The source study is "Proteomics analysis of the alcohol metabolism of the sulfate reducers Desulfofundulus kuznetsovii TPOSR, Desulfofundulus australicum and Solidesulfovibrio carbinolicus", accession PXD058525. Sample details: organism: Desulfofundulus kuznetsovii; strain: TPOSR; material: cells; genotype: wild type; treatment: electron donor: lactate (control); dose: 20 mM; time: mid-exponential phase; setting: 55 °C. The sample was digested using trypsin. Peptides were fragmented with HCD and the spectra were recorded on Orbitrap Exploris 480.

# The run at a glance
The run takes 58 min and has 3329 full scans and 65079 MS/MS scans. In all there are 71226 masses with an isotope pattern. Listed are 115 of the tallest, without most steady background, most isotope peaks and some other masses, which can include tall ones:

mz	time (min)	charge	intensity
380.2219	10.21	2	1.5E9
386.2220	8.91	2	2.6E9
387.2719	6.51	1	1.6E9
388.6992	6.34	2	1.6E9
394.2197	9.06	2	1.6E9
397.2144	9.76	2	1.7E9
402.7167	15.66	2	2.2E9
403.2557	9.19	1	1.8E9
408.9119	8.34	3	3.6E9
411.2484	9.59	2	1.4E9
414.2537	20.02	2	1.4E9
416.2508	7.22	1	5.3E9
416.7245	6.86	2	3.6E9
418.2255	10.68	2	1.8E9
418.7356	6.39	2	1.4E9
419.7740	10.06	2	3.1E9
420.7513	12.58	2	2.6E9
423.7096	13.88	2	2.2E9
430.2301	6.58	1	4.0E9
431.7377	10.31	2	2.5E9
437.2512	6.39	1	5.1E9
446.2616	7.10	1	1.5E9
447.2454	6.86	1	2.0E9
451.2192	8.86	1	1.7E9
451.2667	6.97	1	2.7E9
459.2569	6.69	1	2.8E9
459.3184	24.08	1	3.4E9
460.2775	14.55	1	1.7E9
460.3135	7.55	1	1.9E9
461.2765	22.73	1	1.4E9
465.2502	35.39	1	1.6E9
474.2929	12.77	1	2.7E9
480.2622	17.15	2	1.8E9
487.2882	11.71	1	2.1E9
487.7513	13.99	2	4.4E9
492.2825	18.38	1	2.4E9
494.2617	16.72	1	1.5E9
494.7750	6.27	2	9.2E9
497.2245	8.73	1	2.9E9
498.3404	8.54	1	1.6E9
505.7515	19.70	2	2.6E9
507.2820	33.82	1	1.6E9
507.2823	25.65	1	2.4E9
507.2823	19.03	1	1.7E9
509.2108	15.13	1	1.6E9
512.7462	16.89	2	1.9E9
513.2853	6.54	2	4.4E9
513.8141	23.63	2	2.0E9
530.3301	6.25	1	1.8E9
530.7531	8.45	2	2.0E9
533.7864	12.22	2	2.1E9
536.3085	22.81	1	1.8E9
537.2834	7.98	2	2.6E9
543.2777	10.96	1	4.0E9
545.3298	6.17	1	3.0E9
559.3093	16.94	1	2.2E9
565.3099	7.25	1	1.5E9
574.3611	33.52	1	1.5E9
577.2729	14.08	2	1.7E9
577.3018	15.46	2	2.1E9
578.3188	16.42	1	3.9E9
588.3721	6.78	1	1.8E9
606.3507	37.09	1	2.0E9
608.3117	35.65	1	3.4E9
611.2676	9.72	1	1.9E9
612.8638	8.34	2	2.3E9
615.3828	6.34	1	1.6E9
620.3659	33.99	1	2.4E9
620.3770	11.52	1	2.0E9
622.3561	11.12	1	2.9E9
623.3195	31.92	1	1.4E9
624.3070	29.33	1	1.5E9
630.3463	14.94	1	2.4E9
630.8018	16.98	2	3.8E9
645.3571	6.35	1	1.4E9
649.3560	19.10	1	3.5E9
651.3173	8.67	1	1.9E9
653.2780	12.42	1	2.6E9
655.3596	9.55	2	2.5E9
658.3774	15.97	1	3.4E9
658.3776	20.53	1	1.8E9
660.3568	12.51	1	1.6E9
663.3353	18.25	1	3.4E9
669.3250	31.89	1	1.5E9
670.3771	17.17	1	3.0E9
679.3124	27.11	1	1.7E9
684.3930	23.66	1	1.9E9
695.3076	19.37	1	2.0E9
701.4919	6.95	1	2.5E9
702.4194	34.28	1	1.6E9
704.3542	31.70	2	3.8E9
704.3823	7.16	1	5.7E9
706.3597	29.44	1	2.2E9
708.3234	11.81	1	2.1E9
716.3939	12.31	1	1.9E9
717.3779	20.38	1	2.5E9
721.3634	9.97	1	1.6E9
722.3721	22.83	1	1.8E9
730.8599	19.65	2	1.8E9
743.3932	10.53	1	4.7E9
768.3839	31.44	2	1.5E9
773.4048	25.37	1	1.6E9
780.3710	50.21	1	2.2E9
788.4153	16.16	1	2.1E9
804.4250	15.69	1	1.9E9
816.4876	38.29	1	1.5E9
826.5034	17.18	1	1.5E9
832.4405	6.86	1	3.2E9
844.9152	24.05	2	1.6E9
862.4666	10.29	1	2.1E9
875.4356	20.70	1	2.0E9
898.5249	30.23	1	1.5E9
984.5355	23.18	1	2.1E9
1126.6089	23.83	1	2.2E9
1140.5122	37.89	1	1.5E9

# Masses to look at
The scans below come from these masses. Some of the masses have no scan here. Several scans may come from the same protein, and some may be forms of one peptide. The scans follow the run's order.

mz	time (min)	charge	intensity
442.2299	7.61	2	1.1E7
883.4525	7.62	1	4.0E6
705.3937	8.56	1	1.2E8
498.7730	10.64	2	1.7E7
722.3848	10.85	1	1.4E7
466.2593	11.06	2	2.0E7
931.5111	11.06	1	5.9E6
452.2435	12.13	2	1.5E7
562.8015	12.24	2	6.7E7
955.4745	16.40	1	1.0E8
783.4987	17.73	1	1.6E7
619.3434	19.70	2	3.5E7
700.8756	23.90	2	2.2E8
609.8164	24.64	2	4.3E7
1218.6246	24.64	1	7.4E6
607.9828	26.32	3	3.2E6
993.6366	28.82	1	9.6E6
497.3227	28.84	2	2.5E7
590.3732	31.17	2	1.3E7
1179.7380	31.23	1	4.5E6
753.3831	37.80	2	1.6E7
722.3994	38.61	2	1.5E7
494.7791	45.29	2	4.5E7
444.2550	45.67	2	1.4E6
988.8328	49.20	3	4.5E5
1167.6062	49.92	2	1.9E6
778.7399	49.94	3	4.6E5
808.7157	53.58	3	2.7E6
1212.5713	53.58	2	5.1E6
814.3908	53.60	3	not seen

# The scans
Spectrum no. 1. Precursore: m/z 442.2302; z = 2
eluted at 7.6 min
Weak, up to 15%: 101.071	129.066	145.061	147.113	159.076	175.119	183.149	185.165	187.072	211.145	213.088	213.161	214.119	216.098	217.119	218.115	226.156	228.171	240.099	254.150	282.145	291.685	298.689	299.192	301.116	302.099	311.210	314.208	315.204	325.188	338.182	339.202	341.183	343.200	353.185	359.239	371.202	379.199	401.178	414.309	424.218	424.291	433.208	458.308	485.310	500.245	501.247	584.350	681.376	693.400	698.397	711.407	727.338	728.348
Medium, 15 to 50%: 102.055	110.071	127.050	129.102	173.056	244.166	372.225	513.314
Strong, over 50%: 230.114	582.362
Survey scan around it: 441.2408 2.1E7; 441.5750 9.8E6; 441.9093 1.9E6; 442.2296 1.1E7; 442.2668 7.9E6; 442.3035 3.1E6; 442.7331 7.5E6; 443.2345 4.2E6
Fragment matches:
mz,ion
102.06,Imm-E
129.10,y(1)-H2O
145.06,a(2)
147.11,y(1)
173.06,b(2)
226.16,y(2)-H2O
244.17,y(2)
291.69,y(6)^2+
302.10,b(3)
315.20,y(3)
339.20,internal PIGA
372.23,y(4)
485.31,y(5)
582.36,y(6)
693.40,y(7)-H2O
711.41,y(7)
ID: GDEPIGAPK
How sure: 99%

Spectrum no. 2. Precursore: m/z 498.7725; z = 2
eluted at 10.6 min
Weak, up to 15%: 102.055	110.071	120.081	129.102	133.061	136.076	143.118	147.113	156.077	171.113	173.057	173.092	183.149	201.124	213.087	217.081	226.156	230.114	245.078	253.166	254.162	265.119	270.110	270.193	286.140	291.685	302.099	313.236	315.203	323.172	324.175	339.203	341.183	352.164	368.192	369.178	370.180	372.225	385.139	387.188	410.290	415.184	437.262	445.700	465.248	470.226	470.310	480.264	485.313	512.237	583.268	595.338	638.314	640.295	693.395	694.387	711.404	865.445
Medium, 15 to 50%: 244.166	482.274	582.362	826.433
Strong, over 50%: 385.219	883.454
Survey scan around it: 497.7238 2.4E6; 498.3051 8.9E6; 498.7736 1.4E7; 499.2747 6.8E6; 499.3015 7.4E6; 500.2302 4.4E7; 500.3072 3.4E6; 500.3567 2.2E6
Compared with scan 1, this peptide measures about 113.08 Da heavier. Shared peaks include scan 1's y(1), y(2), y(3), y(4), y(5), y(6), y(6)^2+ and y(7). Moved by the same mass: that scan's b(2) to 286.14 (b(3) here), b(3) to 415.18 (b(4) here).
Fragment matches:
mz,ion
102.06,Imm-E
129.10,y(1)-H2O
143.12,a(2)
147.11,y(1)
171.11,b(2)
173.06,internal GD
217.08,internal DE-CO
226.16,y(2)-H2O
244.17,y(2)
245.08,internal DE
286.14,b(3)
291.69,y(6)^2+
302.10,internal GDE
315.20,y(3)
339.20,internal PIGA
372.23,y(4)
387.19,a(4)
415.18,b(4)
485.31,y(5)
512.24,b(5)
582.36,y(6)
693.40,y(7)-H2O
711.40,y(7)
826.43,y(8)
865.45,y(9)-H2O
883.45,y(9)
ID: IGDEPIGAPK
How sure: 99%

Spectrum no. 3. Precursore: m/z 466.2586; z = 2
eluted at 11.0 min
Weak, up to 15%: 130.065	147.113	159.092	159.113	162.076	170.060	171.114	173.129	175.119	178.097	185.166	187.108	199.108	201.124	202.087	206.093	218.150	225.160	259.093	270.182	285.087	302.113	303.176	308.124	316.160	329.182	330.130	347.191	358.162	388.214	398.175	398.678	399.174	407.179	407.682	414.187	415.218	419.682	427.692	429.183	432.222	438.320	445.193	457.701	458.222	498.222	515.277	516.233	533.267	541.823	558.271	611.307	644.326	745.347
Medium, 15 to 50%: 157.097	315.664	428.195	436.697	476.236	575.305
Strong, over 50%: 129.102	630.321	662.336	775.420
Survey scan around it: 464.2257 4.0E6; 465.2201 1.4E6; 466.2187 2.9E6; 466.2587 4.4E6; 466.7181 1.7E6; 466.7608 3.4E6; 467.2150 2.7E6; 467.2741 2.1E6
Fragment matches:
mz,ion
129.10,a(2)
147.11,y(1)
157.10,b(2)
159.11,internal SV-CO
187.11,internal SV
201.12,y(2)-NH3
218.15,y(2)
259.09,internal EE
270.18,b(3)
329.18,y(3)-H2O
330.13,internal EEA
347.19,y(3)
358.16,internal VEE
388.21,y(7)^2+
445.19,internal SVEE
458.22,y(4)-H2O
476.24,y(4)
575.31,y(5)
644.33,y(6)-H2O
662.34,y(6)
775.42,y(7)
ID: GVISVEEAK
How sure: 99%

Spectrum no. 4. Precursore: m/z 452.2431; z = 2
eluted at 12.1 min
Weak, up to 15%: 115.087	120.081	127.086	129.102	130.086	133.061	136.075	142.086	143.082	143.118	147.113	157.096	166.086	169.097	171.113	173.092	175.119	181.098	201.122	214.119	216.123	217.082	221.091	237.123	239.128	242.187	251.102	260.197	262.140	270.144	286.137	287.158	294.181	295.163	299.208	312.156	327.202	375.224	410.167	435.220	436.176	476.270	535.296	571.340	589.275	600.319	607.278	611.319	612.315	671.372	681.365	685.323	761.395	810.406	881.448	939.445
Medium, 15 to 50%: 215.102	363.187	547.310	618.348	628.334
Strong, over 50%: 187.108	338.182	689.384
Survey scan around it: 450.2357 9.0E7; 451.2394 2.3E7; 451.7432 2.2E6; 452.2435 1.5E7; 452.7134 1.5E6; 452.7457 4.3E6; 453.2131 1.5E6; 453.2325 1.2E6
Fragment matches:
mz,ion
115.09,internal AA-CO
129.10,y(1)-H2O
130.09,y(1)-NH3
143.08,internal AA
143.12,internal VA-CO
147.11,y(1)
171.11,internal VA
187.11,a(2)
214.12,internal AAA
215.10,b(2)
217.08,internal TD
262.14,y(2)
286.14,b(3)
327.20,internal AAAI
363.19,y(3)
476.27,y(4)
547.31,y(5)
618.35,y(6)
671.37,y(7)-H2O
689.38,y(7)
ID: DVAAAITDK
How sure: 99%

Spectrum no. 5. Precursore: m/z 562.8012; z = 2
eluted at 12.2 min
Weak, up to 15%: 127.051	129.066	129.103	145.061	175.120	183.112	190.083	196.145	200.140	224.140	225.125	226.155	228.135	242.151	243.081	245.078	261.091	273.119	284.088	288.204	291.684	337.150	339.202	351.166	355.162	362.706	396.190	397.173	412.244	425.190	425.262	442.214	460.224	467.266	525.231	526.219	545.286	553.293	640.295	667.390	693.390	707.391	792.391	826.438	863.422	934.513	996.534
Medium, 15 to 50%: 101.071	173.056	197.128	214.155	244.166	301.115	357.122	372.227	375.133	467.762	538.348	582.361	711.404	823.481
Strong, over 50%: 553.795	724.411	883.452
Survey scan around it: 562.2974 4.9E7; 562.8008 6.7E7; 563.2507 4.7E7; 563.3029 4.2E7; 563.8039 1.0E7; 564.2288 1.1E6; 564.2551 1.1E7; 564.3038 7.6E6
Relative to scan 2, this peptide measures about 128.06 Da heavier. Recurring here: scan 2's y(2), y(4), y(6), y(6)^2+, y(7), y(8) and y(9). Moved by the same mass: that scan's b(5) to 640.30 (b(6) here).
Fragment matches:
mz,ion
101.07,a(1)
129.07,internal GA
129.10,y(1)-H2O
145.06,internal GD-CO
173.06,internal GD
214.16,a(2)
224.14,b(2)-H2O
225.13,b(2)-NH3
226.16,y(2)-H2O
242.15,b(2)
244.17,y(2)
245.08,internal DE
291.68,y(6)^2+
339.20,internal PIGA
372.23,y(4)
396.19,b(4)-H2O
397.17,b(4)-NH3
525.23,b(5)-H2O
526.22,b(5)-NH3
553.80,parent-H2O^2+
582.36,y(6)
640.30,b(6)
693.39,y(7)-H2O
711.40,y(7)
792.39,b(8)-H2O
826.44,y(8)
863.42,b(9)-H2O
883.45,y(9)
996.53,y(10)
ID: QIGDEPIGAPK
How sure: 99%

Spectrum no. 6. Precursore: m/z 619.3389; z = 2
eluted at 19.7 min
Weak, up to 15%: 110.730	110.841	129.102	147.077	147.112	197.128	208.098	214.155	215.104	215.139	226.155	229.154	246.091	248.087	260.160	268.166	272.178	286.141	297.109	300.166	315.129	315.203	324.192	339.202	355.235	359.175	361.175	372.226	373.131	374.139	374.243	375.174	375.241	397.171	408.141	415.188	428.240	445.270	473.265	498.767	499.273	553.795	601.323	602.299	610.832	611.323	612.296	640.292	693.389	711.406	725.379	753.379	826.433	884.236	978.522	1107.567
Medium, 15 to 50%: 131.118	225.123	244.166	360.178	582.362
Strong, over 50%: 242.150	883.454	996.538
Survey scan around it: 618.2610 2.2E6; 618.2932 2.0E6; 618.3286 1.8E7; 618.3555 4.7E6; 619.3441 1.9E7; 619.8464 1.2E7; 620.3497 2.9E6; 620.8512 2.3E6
Against scan 5, the neutral mass is about 113.08 Da heavier. The peaks in common include that scan's y(2), y(4), y(6), y(7), y(8), y(9) and y(10). Moved by the same mass: scan 5's b(2) to 355.24 (b(3) here), b(6) to 753.38 (b(7) here).
Fragment matches:
mz,ion
129.10,y(1)-H2O
147.11,y(1)
214.16,a(2)
225.12,b(2)-NH3
226.16,y(2)-H2O
242.15,b(2)
244.17,y(2)
268.17,internal PIG
286.14,internal IGD
315.20,y(3)
339.20,internal PIGA
355.24,b(3)
372.23,y(4)
498.77,y(10)^2+
499.27,y(10)^2+ iso1
553.80,y(11)-H2O^2+
582.36,y(6)
610.83,parent-NH3^2+
693.39,y(7)-H2O
711.41,y(7)
725.38,a(7)
753.38,b(7)
826.43,y(8)
883.45,y(9)
978.52,y(10)-H2O
996.54,y(10)
1107.57,y(11)-NH3
ID: LQIGDEPIGAPK
How sure: 90%

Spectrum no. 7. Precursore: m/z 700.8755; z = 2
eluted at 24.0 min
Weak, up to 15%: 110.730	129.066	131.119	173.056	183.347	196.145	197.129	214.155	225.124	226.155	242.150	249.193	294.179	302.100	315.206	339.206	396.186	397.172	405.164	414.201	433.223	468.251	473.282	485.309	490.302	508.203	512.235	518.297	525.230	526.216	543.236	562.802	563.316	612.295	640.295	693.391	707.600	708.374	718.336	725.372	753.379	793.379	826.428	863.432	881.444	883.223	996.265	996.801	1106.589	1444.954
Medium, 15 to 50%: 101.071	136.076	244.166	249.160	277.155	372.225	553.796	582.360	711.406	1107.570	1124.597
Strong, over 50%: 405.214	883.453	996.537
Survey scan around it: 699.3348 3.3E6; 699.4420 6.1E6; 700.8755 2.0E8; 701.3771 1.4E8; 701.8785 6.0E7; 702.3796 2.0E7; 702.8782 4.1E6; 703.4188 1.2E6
Compared with scan 6, this peptide measures about 163.07 Da heavier. Shared peaks include that scan's y(2), y(3), y(4), y(6), y(7), y(8), y(9) and y(10). Shifted by that mass: scan 6's b(2) to 405.21 (b(3) here), b(3) to 518.30 (b(4) here).
Fragment matches:
mz,ion
101.07,Imm-Q
129.07,internal GA
136.08,Imm-Y
173.06,internal GD
214.16,internal LQ-CO
226.16,y(2)-H2O
242.15,internal LQ
244.17,y(2)
249.16,a(2)
277.16,b(2)
302.10,internal GDE
315.21,y(3)
339.21,internal PIGA
372.23,y(4)
405.21,b(3)
414.20,internal QIGD
433.22,y(9)-H2O^2+
485.31,y(5)
490.30,a(4)
518.30,b(4)
553.80,y(11)-H2O^2+
562.80,y(11)^2+
582.36,y(6)
693.39,y(7)-H2O
711.41,y(7)
826.43,y(8)
883.45,y(9)
996.54,y(10)
1106.59,y(11)-H2O
1107.57,y(11)-NH3
1124.60,y(11)
ID: YLQIGDEPIGAPK
How sure: 99%

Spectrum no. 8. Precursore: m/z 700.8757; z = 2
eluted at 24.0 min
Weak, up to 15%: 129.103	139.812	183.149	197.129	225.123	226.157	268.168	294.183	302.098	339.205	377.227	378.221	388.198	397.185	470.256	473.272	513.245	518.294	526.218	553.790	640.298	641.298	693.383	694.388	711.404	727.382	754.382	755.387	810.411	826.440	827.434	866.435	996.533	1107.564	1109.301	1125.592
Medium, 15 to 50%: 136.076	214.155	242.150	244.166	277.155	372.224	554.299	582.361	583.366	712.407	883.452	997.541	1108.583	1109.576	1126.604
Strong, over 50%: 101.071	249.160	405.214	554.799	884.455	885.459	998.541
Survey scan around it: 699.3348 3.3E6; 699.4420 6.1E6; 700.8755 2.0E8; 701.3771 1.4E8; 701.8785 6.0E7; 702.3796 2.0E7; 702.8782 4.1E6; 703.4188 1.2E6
The same precursor as scan 7 and at about the same time. Shared peaks include scan 7's b(3), b(4), y(2), y(4), y(6), y(7), y(9) and y(10).
Fragment matches:
mz,ion
101.07,Imm-Q
129.10,y(1)-H2O
136.08,Imm-Y
226.16,y(2)-H2O
242.15,internal IGA
244.17,y(2)
249.16,a(2)
268.17,internal PIG
277.16,b(2)
302.10,internal GDE
339.21,internal PIGA
372.22,y(4)
405.21,b(3)
518.29,b(4)
582.36,y(6)
711.40,y(7)
883.45,y(9)
996.53,y(10)
1107.56,y(11)-NH3
ID: YLQIGDEPIGAPK
How sure: 99%

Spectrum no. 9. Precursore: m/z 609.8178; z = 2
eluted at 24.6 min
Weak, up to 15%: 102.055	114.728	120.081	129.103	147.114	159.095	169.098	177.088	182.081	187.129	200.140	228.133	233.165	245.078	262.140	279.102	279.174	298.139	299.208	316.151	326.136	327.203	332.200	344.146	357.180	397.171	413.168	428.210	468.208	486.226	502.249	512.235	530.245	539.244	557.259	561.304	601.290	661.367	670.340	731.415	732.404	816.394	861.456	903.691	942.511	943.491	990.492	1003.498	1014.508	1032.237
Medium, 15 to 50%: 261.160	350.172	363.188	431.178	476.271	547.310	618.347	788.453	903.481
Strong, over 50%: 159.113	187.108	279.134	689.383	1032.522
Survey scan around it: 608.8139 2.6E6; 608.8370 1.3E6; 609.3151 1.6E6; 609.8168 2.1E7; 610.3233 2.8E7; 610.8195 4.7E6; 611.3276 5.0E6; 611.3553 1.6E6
Relative to scan 4, this peptide measures about 315.15 Da heavier. Shared peaks include scan 4's y(1), y(2), y(3), y(4), y(5), y(6) and y(7). Moved by the same mass: that scan's b(2) to 530.25 (b(5) here), b(3) to 601.29 (b(6) here).
Fragment matches:
mz,ion
102.06,Imm-E
129.10,y(1)-H2O
147.11,y(1)
159.11,a(2)
169.10,b(2)-H2O
187.11,b(2)
245.08,internal ED
262.14,y(2)
298.14,b(3)-H2O
316.15,b(3)
326.14,internal VED-H2O
327.20,internal AAAI
344.15,internal VED
357.18,internal DVAA
363.19,y(3)
413.17,b(4)-H2O
431.18,b(4)
476.27,y(4)
502.25,a(5)
512.24,b(5)-H2O
530.25,b(5)
547.31,y(5)
601.29,b(6)
618.35,y(6)
689.38,y(7)
788.45,y(8)
903.48,y(9)
1014.51,y(10)-H2O
1032.52,y(10)
ID: SVEDVAAAITDK
How sure: 99%

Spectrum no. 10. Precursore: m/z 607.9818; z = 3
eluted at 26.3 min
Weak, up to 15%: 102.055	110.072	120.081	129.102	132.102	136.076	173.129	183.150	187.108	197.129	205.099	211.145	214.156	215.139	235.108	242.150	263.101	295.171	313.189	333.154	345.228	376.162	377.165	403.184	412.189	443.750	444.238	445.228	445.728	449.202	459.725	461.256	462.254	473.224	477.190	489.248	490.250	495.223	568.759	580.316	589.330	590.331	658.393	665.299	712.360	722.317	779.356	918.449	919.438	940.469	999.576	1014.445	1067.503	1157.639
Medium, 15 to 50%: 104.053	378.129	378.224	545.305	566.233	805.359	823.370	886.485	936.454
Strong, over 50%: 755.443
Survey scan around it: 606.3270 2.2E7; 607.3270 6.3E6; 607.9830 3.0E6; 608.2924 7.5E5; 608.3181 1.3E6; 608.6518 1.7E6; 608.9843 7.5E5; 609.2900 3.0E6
Fragment matches:
mz,ion
102.06,Imm-E
104.05,Imm-M
110.07,Imm-H
183.15,internal PI-CO
197.13,internal TI-H2O
211.15,internal PI
215.14,internal TI
333.15,b(6)^2+
345.23,y(3)
378.22,y(7)^2+
403.18,b(8)-H2O^2+
412.19,b(8)^2+
443.75,y(8)^2+
459.73,b(9)-H2O^2+
545.31,y(5)
566.23,b(5)
658.39,y(6)
665.30,b(6)
722.32,b(7)
755.44,y(7)
805.36,b(8)-H2O
823.37,b(8)
886.49,y(8)
918.45,b(9)-H2O
919.44,b(9)-NH3
936.45,b(9)
999.58,y(9)
1067.50,b(10)
1157.64,y(11)
ID: HANNEVGTIMPIAEIGR
How sure: 99%

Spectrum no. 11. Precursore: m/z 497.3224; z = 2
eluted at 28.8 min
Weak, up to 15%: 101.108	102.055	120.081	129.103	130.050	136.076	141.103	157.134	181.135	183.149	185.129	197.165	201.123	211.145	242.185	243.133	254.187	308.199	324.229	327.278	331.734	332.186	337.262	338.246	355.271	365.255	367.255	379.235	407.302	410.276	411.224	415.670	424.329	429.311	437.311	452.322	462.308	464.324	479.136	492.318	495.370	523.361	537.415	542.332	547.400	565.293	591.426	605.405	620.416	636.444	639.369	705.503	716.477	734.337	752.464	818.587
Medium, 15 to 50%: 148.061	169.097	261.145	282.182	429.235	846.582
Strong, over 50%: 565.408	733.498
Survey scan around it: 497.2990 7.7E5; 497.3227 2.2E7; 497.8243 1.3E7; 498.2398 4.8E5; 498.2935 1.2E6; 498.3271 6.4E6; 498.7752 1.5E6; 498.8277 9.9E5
Fragment matches:
mz,ion
101.11,a(1)
102.06,Imm-E
130.05,y(1)-H2O
141.10,internal PA-CO
148.06,y(1)
157.13,internal AI-CO
169.10,internal PA
183.15,internal LP-CO
185.13,internal AI
211.15,internal LP
242.19,b(2)
243.13,y(2)-H2O
261.15,y(2)
282.18,internal IPA
308.20,internal PIP
324.23,internal ILP
327.28,a(3)
331.73,b(6)^2+
332.19,y(3)
337.26,b(3)-H2O
338.25,b(3)-NH3
355.27,b(3)
367.26,b(7)^2+
379.24,internal PIPA
411.22,y(4)-H2O
424.33,a(4)
429.24,y(4)
437.31,internal ILPI
452.32,b(4)
492.32,internal PIPAI
537.42,a(5)
547.40,b(5)-H2O
565.41,b(5)
639.37,y(6)
705.50,a(7)
716.48,b(7)-NH3
733.50,b(7)
818.59,a(8)
846.58,b(8)
ID: KILPIPAIE
How sure: 99%

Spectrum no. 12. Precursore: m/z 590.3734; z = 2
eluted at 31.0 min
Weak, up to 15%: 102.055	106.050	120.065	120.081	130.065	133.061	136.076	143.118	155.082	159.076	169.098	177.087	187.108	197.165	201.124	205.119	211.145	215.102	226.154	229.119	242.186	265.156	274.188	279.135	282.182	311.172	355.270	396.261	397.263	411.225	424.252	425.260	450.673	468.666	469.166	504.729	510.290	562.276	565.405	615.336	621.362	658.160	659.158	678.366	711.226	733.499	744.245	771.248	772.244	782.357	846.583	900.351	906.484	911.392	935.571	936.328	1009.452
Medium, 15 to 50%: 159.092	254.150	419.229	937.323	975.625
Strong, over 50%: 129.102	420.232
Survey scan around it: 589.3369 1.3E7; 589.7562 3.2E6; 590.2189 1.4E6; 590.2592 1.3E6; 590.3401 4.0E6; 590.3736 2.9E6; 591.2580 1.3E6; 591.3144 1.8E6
Relative to scan 11, this peptide measures about 186.10 Da heavier. Shared peaks include that scan's b(2), b(3), b(5), b(7) and b(8). Moved by the same mass: scan 11's y(4) to 615.34 (y(6) here).
Fragment matches:
mz,ion
102.06,Imm-E
106.05,y(1)
187.11,y(2)-H2O
205.12,y(2)
242.19,b(2)
355.27,b(3)
565.41,b(5)
615.34,y(6)
733.50,b(7)
846.58,b(8)
975.63,b(9)
ID: KILPIPAIEVS
How sure: 99%

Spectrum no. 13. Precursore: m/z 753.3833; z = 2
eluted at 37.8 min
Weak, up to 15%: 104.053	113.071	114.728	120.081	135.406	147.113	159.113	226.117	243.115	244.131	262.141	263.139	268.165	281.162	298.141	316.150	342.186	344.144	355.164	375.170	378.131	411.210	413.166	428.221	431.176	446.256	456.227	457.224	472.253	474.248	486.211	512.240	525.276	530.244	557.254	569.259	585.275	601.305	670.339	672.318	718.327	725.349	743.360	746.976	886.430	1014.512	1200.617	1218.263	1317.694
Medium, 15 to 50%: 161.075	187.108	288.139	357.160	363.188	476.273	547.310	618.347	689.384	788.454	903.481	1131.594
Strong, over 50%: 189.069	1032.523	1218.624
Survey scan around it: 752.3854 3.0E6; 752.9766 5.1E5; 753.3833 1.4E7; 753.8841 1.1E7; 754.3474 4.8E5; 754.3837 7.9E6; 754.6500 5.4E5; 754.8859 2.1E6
Compared with scan 9, the neutral mass is about 287.13 Da heavier. Shared peaks include scan 9's y(3), y(4), y(5), y(6), y(7), y(8), y(9) and y(10).
Fragment matches:
mz,ion
104.05,Imm-M
147.11,y(1)
159.11,internal VS-CO
161.08,a(2)
187.11,internal VS
189.07,b(2)
244.13,y(2)-H2O
262.14,y(2)
288.14,b(3)
298.14,internal SVE-H2O
316.15,internal SVE
344.14,internal VED
357.16,b(4)-H2O
363.19,y(3)
375.17,b(4)
431.18,internal SVED
456.23,b(5)-H2O
476.27,y(4)
547.31,y(5)
585.28,b(6)-H2O
601.31,y(12)-NH3^2+
618.35,y(6)
689.38,y(7)
788.45,y(8)
903.48,y(9)
1014.51,y(10)-H2O
1032.52,y(10)
1131.59,y(11)
1200.62,y(12)-H2O
1218.62,y(12)
1317.69,y(13)
ID: GMVSVEDVAAAITDK
How sure: 99%

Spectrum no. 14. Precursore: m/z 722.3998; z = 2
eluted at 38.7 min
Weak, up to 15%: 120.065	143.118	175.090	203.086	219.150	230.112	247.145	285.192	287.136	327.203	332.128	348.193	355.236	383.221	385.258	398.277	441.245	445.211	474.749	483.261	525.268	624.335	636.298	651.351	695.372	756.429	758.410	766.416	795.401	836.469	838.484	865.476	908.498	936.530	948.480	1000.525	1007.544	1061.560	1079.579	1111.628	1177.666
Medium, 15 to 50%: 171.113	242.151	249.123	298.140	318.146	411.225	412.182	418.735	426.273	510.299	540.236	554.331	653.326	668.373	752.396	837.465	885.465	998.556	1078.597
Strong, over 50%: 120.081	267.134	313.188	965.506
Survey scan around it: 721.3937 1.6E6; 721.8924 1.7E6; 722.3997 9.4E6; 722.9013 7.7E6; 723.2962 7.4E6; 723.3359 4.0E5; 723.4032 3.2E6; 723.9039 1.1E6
Fragment matches:
mz,ion
120.07,y(1)
120.08,Imm-F
143.12,a(2)
171.11,b(2)
219.15,internal VF-CO
242.15,b(3)
247.15,internal VF
249.12,y(2)-H2O
267.13,y(2)
285.19,a(4)
298.14,internal PAE
313.19,b(4)
327.20,internal AAAI
348.19,y(3)-H2O
398.28,a(5)
411.23,internal PAEI
412.18,internal NPAE
426.27,b(5)
554.33,b(7)
651.35,b(8)-NH3
668.37,b(8)
758.41,y(7)-H2O
836.47,b(10)
948.48,b(11)-NH3
965.51,b(11)
1061.56,b(12)-NH3
1078.60,b(12)
1177.67,b(13)
ID: VAAAIGANPAEIVFT
How sure: 99%

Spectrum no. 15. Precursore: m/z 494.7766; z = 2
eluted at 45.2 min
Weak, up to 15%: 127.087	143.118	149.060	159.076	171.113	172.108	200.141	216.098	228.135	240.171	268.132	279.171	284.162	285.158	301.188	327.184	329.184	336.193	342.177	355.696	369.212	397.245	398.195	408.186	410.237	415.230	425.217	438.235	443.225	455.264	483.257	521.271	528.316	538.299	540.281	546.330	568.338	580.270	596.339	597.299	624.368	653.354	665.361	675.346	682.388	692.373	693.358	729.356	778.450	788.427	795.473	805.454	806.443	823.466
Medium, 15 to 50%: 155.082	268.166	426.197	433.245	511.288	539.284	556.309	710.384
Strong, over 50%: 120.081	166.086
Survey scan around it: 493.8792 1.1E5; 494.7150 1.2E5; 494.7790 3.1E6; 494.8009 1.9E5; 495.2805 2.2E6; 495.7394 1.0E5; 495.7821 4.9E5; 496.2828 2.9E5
Fragment matches:
mz,ion
120.08,Imm-F
127.09,internal PG-CO
143.12,internal GL-CO
155.08,internal PG
159.08,b(2)
166.09,y(1)
171.11,internal GL
200.14,internal LN-CO
216.10,b(3)
228.14,internal LN
268.17,internal LPG
279.17,y(2)
285.16,internal GLN
301.19,a(4)
329.18,b(4)
336.19,y(3)
342.18,internal GGLN
415.23,a(5)
425.22,b(5)-H2O
426.20,b(5)-NH3
433.25,y(4)
443.23,b(5)
528.32,a(6)
538.30,b(6)-H2O
539.28,b(6)-NH3
546.33,y(5)
556.31,b(6)
682.39,a(8)
692.37,b(8)-H2O
693.36,b(8)-NH3
710.38,b(8)
795.47,a(9)
805.45,b(9)-H2O
806.44,b(9)-NH3
823.47,b(9)
ID: TGGLNLPGLF
How sure: 50%
Not ruled out: TGGLNIPGLF (prob. 50%)
The I/L forms fit the peaks equally well.

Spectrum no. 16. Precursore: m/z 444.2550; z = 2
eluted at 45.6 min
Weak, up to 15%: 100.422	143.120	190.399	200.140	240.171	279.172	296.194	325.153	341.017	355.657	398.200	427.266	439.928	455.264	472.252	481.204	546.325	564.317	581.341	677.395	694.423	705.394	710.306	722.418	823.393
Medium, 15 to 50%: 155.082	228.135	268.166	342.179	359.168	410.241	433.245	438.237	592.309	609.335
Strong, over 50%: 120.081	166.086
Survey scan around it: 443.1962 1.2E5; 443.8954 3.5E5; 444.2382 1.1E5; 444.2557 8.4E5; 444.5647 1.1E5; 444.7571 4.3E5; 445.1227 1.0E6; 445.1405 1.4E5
Fragment matches:
mz,ion
120.08,Imm-F
155.08,internal PG
166.09,y(1)
200.14,a(3)
228.14,b(3)
268.17,internal LPG
279.17,y(2)
325.15,b(4)-NH3
342.18,b(4)
427.27,a(5)
433.25,y(4)
438.24,b(5)-NH3
455.26,b(5)
546.33,y(5)
581.34,a(7)
592.31,b(7)-NH3
609.34,b(7)
694.42,a(8)
705.39,b(8)-NH3
722.42,b(8)
ID: GGLNLPGLF
How sure: 50%
Not ruled out: GGLNIPGLF (prob. 50%)
The I/L forms fit the peaks equally well.

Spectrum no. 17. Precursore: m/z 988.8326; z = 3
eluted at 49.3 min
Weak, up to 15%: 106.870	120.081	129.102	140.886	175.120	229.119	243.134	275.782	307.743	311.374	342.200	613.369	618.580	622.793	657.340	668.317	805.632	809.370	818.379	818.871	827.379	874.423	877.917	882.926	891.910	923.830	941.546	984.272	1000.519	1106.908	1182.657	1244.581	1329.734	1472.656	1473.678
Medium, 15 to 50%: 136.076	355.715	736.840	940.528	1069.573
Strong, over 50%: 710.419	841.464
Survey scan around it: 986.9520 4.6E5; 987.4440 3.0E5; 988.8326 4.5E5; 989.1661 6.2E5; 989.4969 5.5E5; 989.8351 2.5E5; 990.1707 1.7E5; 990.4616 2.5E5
Fragment matches:
mz,ion
120.08,Imm-F
136.08,Imm-Y
175.12,y(1)
229.12,internal DI
243.13,internal LE
355.72,y(6)^2+
613.37,y(5)
622.79,b(11)^2+
710.42,y(6)
736.84,b(13)^2+
809.37,b(14)-H2O^2+
818.38,b(14)^2+
841.46,y(7)
891.91,b(15)^2+
940.53,y(8)
1000.52,b(9)
1069.57,y(9)
1182.66,y(10)
1244.58,b(11)
1329.73,y(11)
ID: ITLGRDNTEEDIDYFLEVMPPIVER
How sure: 90%

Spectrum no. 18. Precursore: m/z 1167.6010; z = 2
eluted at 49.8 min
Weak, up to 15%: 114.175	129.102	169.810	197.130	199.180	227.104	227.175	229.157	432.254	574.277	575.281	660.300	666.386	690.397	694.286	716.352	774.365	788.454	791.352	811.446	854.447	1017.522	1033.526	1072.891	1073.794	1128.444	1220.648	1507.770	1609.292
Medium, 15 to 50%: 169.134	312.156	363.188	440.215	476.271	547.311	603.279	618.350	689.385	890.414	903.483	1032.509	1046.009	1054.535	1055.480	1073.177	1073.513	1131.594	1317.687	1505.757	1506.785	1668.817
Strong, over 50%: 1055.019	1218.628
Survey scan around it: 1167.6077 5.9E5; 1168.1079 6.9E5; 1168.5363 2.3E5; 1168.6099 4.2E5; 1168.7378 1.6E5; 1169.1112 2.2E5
Relative to scan 13, the neutral mass is about 828.44 Da heavier. Shared peaks include that scan's y(5), y(6), y(7), y(8), y(9), y(11), y(12) and y(13). Shifted by that mass: scan 13's b(2) to 1017.52 (b(9) here).
Fragment matches:
mz,ion
129.10,y(1)-H2O
169.13,internal PV-CO
197.13,internal PV
199.18,a(2)
227.18,b(2)
312.16,internal PVD
363.19,y(3)
440.22,internal PVDQ
476.27,y(4)
547.31,y(5)
603.28,internal PVDQY
618.35,y(6)
660.30,internal PVDQYG
666.39,b(6)
689.39,y(7)
716.35,y(14)-NH3^2+
788.45,y(8)
811.45,b(7)-H2O
903.48,y(9)
1017.52,b(9)
1046.01,y(20)-NH3^2+
1131.59,y(11)
1218.63,y(12)
1317.69,y(13)
1505.76,y(15)
1668.82,y(16)
ID: ILPVDQYGMVSVEDVAAAITDK
How sure: 99%

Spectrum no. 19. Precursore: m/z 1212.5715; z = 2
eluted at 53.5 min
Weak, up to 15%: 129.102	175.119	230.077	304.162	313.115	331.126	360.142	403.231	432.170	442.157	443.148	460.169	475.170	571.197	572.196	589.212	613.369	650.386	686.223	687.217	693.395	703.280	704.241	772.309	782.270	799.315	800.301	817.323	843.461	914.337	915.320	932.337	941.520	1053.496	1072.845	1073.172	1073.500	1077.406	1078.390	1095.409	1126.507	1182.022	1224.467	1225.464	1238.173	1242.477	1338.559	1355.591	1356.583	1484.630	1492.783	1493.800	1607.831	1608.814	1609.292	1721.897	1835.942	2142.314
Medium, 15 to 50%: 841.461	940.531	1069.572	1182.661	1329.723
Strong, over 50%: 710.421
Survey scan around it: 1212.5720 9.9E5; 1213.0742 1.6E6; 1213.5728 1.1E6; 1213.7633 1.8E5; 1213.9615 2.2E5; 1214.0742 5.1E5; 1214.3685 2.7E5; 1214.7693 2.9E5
Against scan 17, the neutral mass is about 540.35 Da lighter. The peaks in common include that scan's y(1), y(5), y(6), y(7), y(8), y(9), y(10) and y(11). Shifted by that mass: scan 17's b(9) to 460.17 (b(4) here), b(11) to 704.24 (b(6) here).
Fragment matches:
mz,ion
175.12,y(1)
230.08,b(2)
304.16,y(2)
313.12,b(3)-H2O
331.13,b(3)
360.14,internal TEE
403.23,y(3)
432.17,a(4)
442.16,b(4)-H2O
443.15,b(4)-NH3
460.17,b(4)
475.17,internal TEED
571.20,b(5)-H2O
589.21,b(5)
613.37,y(5)
686.22,b(6)-H2O
687.22,b(6)-NH3
693.40,y(6)-NH3
704.24,b(6)
710.42,y(6)
799.32,b(7)-H2O
800.30,b(7)-NH3
817.32,b(7)
841.46,y(7)
914.34,b(8)-H2O
915.32,b(8)-NH3
940.53,y(8)
1069.57,y(9)
1077.41,b(9)-H2O
1078.39,b(9)-NH3
1095.41,b(9)
1182.66,y(10)
1224.47,b(10)-H2O
1225.46,b(10)-NH3
1242.48,b(10)
1329.72,y(11)
1492.78,y(12)
1607.83,y(13)
1835.94,y(15)
ID: DNTEEDIDYFLEVMPPIVER
How sure: 99%

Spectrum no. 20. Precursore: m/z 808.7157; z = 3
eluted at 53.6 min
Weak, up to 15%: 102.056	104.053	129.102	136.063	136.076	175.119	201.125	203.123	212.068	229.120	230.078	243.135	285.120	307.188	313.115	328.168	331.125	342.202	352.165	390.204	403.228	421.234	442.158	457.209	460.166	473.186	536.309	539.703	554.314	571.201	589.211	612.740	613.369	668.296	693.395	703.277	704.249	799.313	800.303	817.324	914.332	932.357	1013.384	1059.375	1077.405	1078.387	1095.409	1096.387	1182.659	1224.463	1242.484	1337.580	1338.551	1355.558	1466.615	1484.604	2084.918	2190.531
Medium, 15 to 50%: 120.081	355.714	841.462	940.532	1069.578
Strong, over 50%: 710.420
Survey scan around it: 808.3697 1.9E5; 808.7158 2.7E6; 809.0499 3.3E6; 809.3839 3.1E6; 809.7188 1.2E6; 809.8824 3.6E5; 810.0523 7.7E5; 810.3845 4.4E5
Same neutral mass as scan 19, in a different charge state and at about the same time. Recurring here: that scan's y(1), y(3), y(5), y(6), y(7), y(8), y(9) and y(10).
Fragment matches:
mz,ion
102.06,Imm-E
104.05,Imm-M
120.08,Imm-F
136.08,Imm-Y
175.12,y(1)
201.13,internal DI-CO
212.07,b(2)-H2O
229.12,internal DI
230.08,b(2)
243.14,internal LE
307.19,y(5)^2+
313.12,b(3)-H2O
328.17,internal VMP
331.13,b(3)
342.20,internal LEV
355.71,y(6)^2+
390.20,internal FLE
403.23,y(3)
421.23,y(7)^2+
442.16,b(4)-H2O
457.21,internal EVMP
460.17,b(4)
473.19,internal EDID
536.31,internal PPIVE
571.20,b(5)-H2O
589.21,b(5)
613.37,y(5)
693.40,y(6)-NH3
710.42,y(6)
799.31,b(7)-H2O
800.30,b(7)-NH3
817.32,b(7)
841.46,y(7)
914.33,b(8)-H2O
932.36,b(8)
940.53,y(8)
1069.58,y(9)
1077.41,b(9)-H2O
1078.39,b(9)-NH3
1095.41,b(9)
1182.66,y(10)
1224.46,b(10)-H2O
1242.48,b(10)
1338.55,b(11)-NH3
1355.56,b(11)
1484.60,b(12)
ID: DNTEEDIDYFLEVMPPIVER
How sure: 99%

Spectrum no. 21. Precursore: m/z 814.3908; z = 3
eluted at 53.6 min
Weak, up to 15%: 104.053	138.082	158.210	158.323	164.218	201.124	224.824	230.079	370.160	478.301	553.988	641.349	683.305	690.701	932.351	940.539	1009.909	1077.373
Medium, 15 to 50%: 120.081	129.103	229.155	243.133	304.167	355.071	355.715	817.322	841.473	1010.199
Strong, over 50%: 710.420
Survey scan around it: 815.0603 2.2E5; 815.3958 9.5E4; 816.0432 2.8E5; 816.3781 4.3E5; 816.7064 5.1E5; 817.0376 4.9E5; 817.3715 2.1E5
Fragment matches:
mz,ion
104.05,Imm-M
120.08,Imm-F
230.08,b(2)
243.13,internal LE
304.17,y(2)
355.72,y(6)^2+
710.42,y(6)
817.32,b(7)
932.35,b(8)
ID: DNTEEDIDYFLEVM[Oxidation]PPIVER as its M+1 isotope
How sure: 55%

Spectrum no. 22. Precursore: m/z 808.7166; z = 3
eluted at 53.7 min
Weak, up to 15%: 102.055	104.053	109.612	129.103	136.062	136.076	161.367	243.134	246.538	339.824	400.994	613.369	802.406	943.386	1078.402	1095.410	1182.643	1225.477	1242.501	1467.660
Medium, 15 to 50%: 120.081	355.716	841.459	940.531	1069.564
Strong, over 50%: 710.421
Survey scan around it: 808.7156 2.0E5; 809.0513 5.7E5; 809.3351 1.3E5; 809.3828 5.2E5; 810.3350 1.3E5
The same neutral mass as scan 19, at another charge and at about the same time. The peaks in common include that scan's b(9), b(10), y(5), y(6), y(7), y(8), y(9) and y(10).
Fragment matches:
mz,ion
102.06,Imm-E
104.05,Imm-M
120.08,Imm-F
136.08,Imm-Y
243.13,internal LE
355.72,y(6)^2+
613.37,y(5)
710.42,y(6)
841.46,y(7)
940.53,y(8)
1069.56,y(9)
1078.40,b(9)-NH3
1095.41,b(9)
1182.64,y(10)
1225.48,b(10)-NH3
1242.50,b(10)
ID: DNTEEDIDYFLEVMPPIVER
How sure: 90%

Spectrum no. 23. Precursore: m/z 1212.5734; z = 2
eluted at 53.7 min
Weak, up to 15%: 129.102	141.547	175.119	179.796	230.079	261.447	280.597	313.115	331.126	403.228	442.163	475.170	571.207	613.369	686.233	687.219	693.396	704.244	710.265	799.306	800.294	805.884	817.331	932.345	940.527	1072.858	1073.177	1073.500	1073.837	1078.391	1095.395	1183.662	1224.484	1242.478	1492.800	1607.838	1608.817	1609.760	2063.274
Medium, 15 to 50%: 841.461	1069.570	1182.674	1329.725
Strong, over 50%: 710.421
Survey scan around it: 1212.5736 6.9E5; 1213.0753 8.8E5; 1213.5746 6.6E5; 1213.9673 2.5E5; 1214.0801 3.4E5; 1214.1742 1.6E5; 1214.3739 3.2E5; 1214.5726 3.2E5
The same precursor as scan 19 and at about the same time. Recurring here: scan 19's y(6), y(7), y(8), y(9), y(10), y(11), y(12) and y(13).
Fragment matches:
mz,ion
175.12,y(1)
230.08,b(2)
313.12,b(3)-H2O
331.13,b(3)
403.23,y(3)
442.16,b(4)-H2O
475.17,internal TEED
571.21,b(5)-H2O
613.37,y(5)
686.23,b(6)-H2O
687.22,b(6)-NH3
693.40,y(6)-NH3
704.24,b(6)
710.42,y(6)
799.31,b(7)-H2O
800.29,b(7)-NH3
817.33,b(7)
841.46,y(7)
932.35,b(8)
940.53,y(8)
1069.57,y(9)
1078.39,b(9)-NH3
1095.40,b(9)
1182.67,y(10)
1224.48,b(10)-H2O
1242.48,b(10)
1329.73,y(11)
1492.80,y(12)
1607.84,y(13)
ID: DNTEEDIDYFLEVMPPIVER
How sure: 99%

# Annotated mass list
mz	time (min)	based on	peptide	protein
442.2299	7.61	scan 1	GDEPIGAPK	2-oxoglutarate ferredoxin oxidoreductase subunit gamma (A0A1M4Z9S7)
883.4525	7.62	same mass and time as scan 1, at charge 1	GDEPIGAPK	2-oxoglutarate ferredoxin oxidoreductase subunit gamma (A0A1M4Z9S7)
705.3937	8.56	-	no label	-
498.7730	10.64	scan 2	IGDEPIGAPK	2-oxoglutarate ferredoxin oxidoreductase subunit gamma (A0A1M4Z9S7)
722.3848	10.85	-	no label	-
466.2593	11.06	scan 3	GVISVEEAK	a variant or close relative of 2-oxoglutarate ferredoxin oxidoreductase subunit gamma (A0A1M4Z9S7)
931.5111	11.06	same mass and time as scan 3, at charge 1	GVISVEEAK	a variant or close relative of 2-oxoglutarate ferredoxin oxidoreductase subunit gamma (A0A1M4Z9S7)
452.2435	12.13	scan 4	DVAAAITDK	iscS
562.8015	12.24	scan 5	QIGDEPIGAPK	2-oxoglutarate ferredoxin oxidoreductase subunit gamma (A0A1M4Z9S7)
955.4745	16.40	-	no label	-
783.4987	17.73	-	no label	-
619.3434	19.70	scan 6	LQIGDEPIGAPK	2-oxoglutarate ferredoxin oxidoreductase subunit gamma (A0A1M4Z9S7)
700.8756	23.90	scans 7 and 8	YLQIGDEPIGAPK	2-oxoglutarate ferredoxin oxidoreductase subunit gamma (A0A1M4Z9S7)
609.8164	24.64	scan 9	SVEDVAAAITDK	iscS
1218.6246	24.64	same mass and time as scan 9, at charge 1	SVEDVAAAITDK	iscS
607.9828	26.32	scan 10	HANNEVGTIMPIAEIGR	iscS
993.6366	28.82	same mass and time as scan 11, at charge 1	KILPIPAIE	2-oxoglutarate ferredoxin oxidoreductase subunit gamma (A0A1M4Z9S7)
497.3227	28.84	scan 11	KILPIPAIE	2-oxoglutarate ferredoxin oxidoreductase subunit gamma (A0A1M4Z9S7)
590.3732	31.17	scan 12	KILPIPAIEVS	2-oxoglutarate ferredoxin oxidoreductase subunit gamma (A0A1M4Z9S7)
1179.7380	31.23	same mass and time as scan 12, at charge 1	KILPIPAIEVS	2-oxoglutarate ferredoxin oxidoreductase subunit gamma (A0A1M4Z9S7)
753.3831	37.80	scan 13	GMVSVEDVAAAITDK	iscS
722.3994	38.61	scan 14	VAAAIGANPAEIVFT	iscS
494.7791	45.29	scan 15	TGGLNLPGLF (I or L uncertain)	Nucleoid-associated protein SAMN02745219_02096 (A0A1M6HTV7)
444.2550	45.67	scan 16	GGLNLPGLF (I or L uncertain)	Nucleoid-associated protein SAMN02745219_02096 (A0A1M6HTV7)
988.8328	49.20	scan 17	ITLGRDNTEEDIDYFLEVMPPIVER	a variant or close relative of iscS
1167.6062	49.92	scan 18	ILPVDQYGMVSVEDVAAAITDK	iscS
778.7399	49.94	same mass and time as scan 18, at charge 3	ILPVDQYGMVSVEDVAAAITDK	iscS
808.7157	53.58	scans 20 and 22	DNTEEDIDYFLEVMPPIVER	a variant or close relative of iscS
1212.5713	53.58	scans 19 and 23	DNTEEDIDYFLEVMPPIVER	a variant or close relative of iscS
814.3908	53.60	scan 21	DNTEEDIDYFLEVM[Oxidation]PPIVER as its M+1 isotope (uncertain)	a variant or close relative of iscS, if the peptide is right

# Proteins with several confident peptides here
- Scans 1, 2, 3, 5, 6, 7, 8, 11 and 12: 8 peptides of 2-oxoglutarate ferredoxin oxidoreductase subunit gamma (SAMN02745218_01540, A0A1M4Z9S7, Desulfofundulus australicus) or of its close relatives.
- Scans 4, 9, 10, 13, 14, 17, 18, 19, 20, 22 and 23: 8 peptides of Cysteine desulfurase IscS (iscS, A0A1M6IDC8, Desulfofundulus thermosubterraneus) or of its close relatives. Scan 21 may belong here too.
- Scans 15 and 16: 2 peptides of Nucleoid-associated protein SAMN02745219_02096 (SAMN02745219_02096, A0A1M6HTV7, Desulfofundulus thermosubterraneus). These scans cover residues 96-105 of its 105 residues.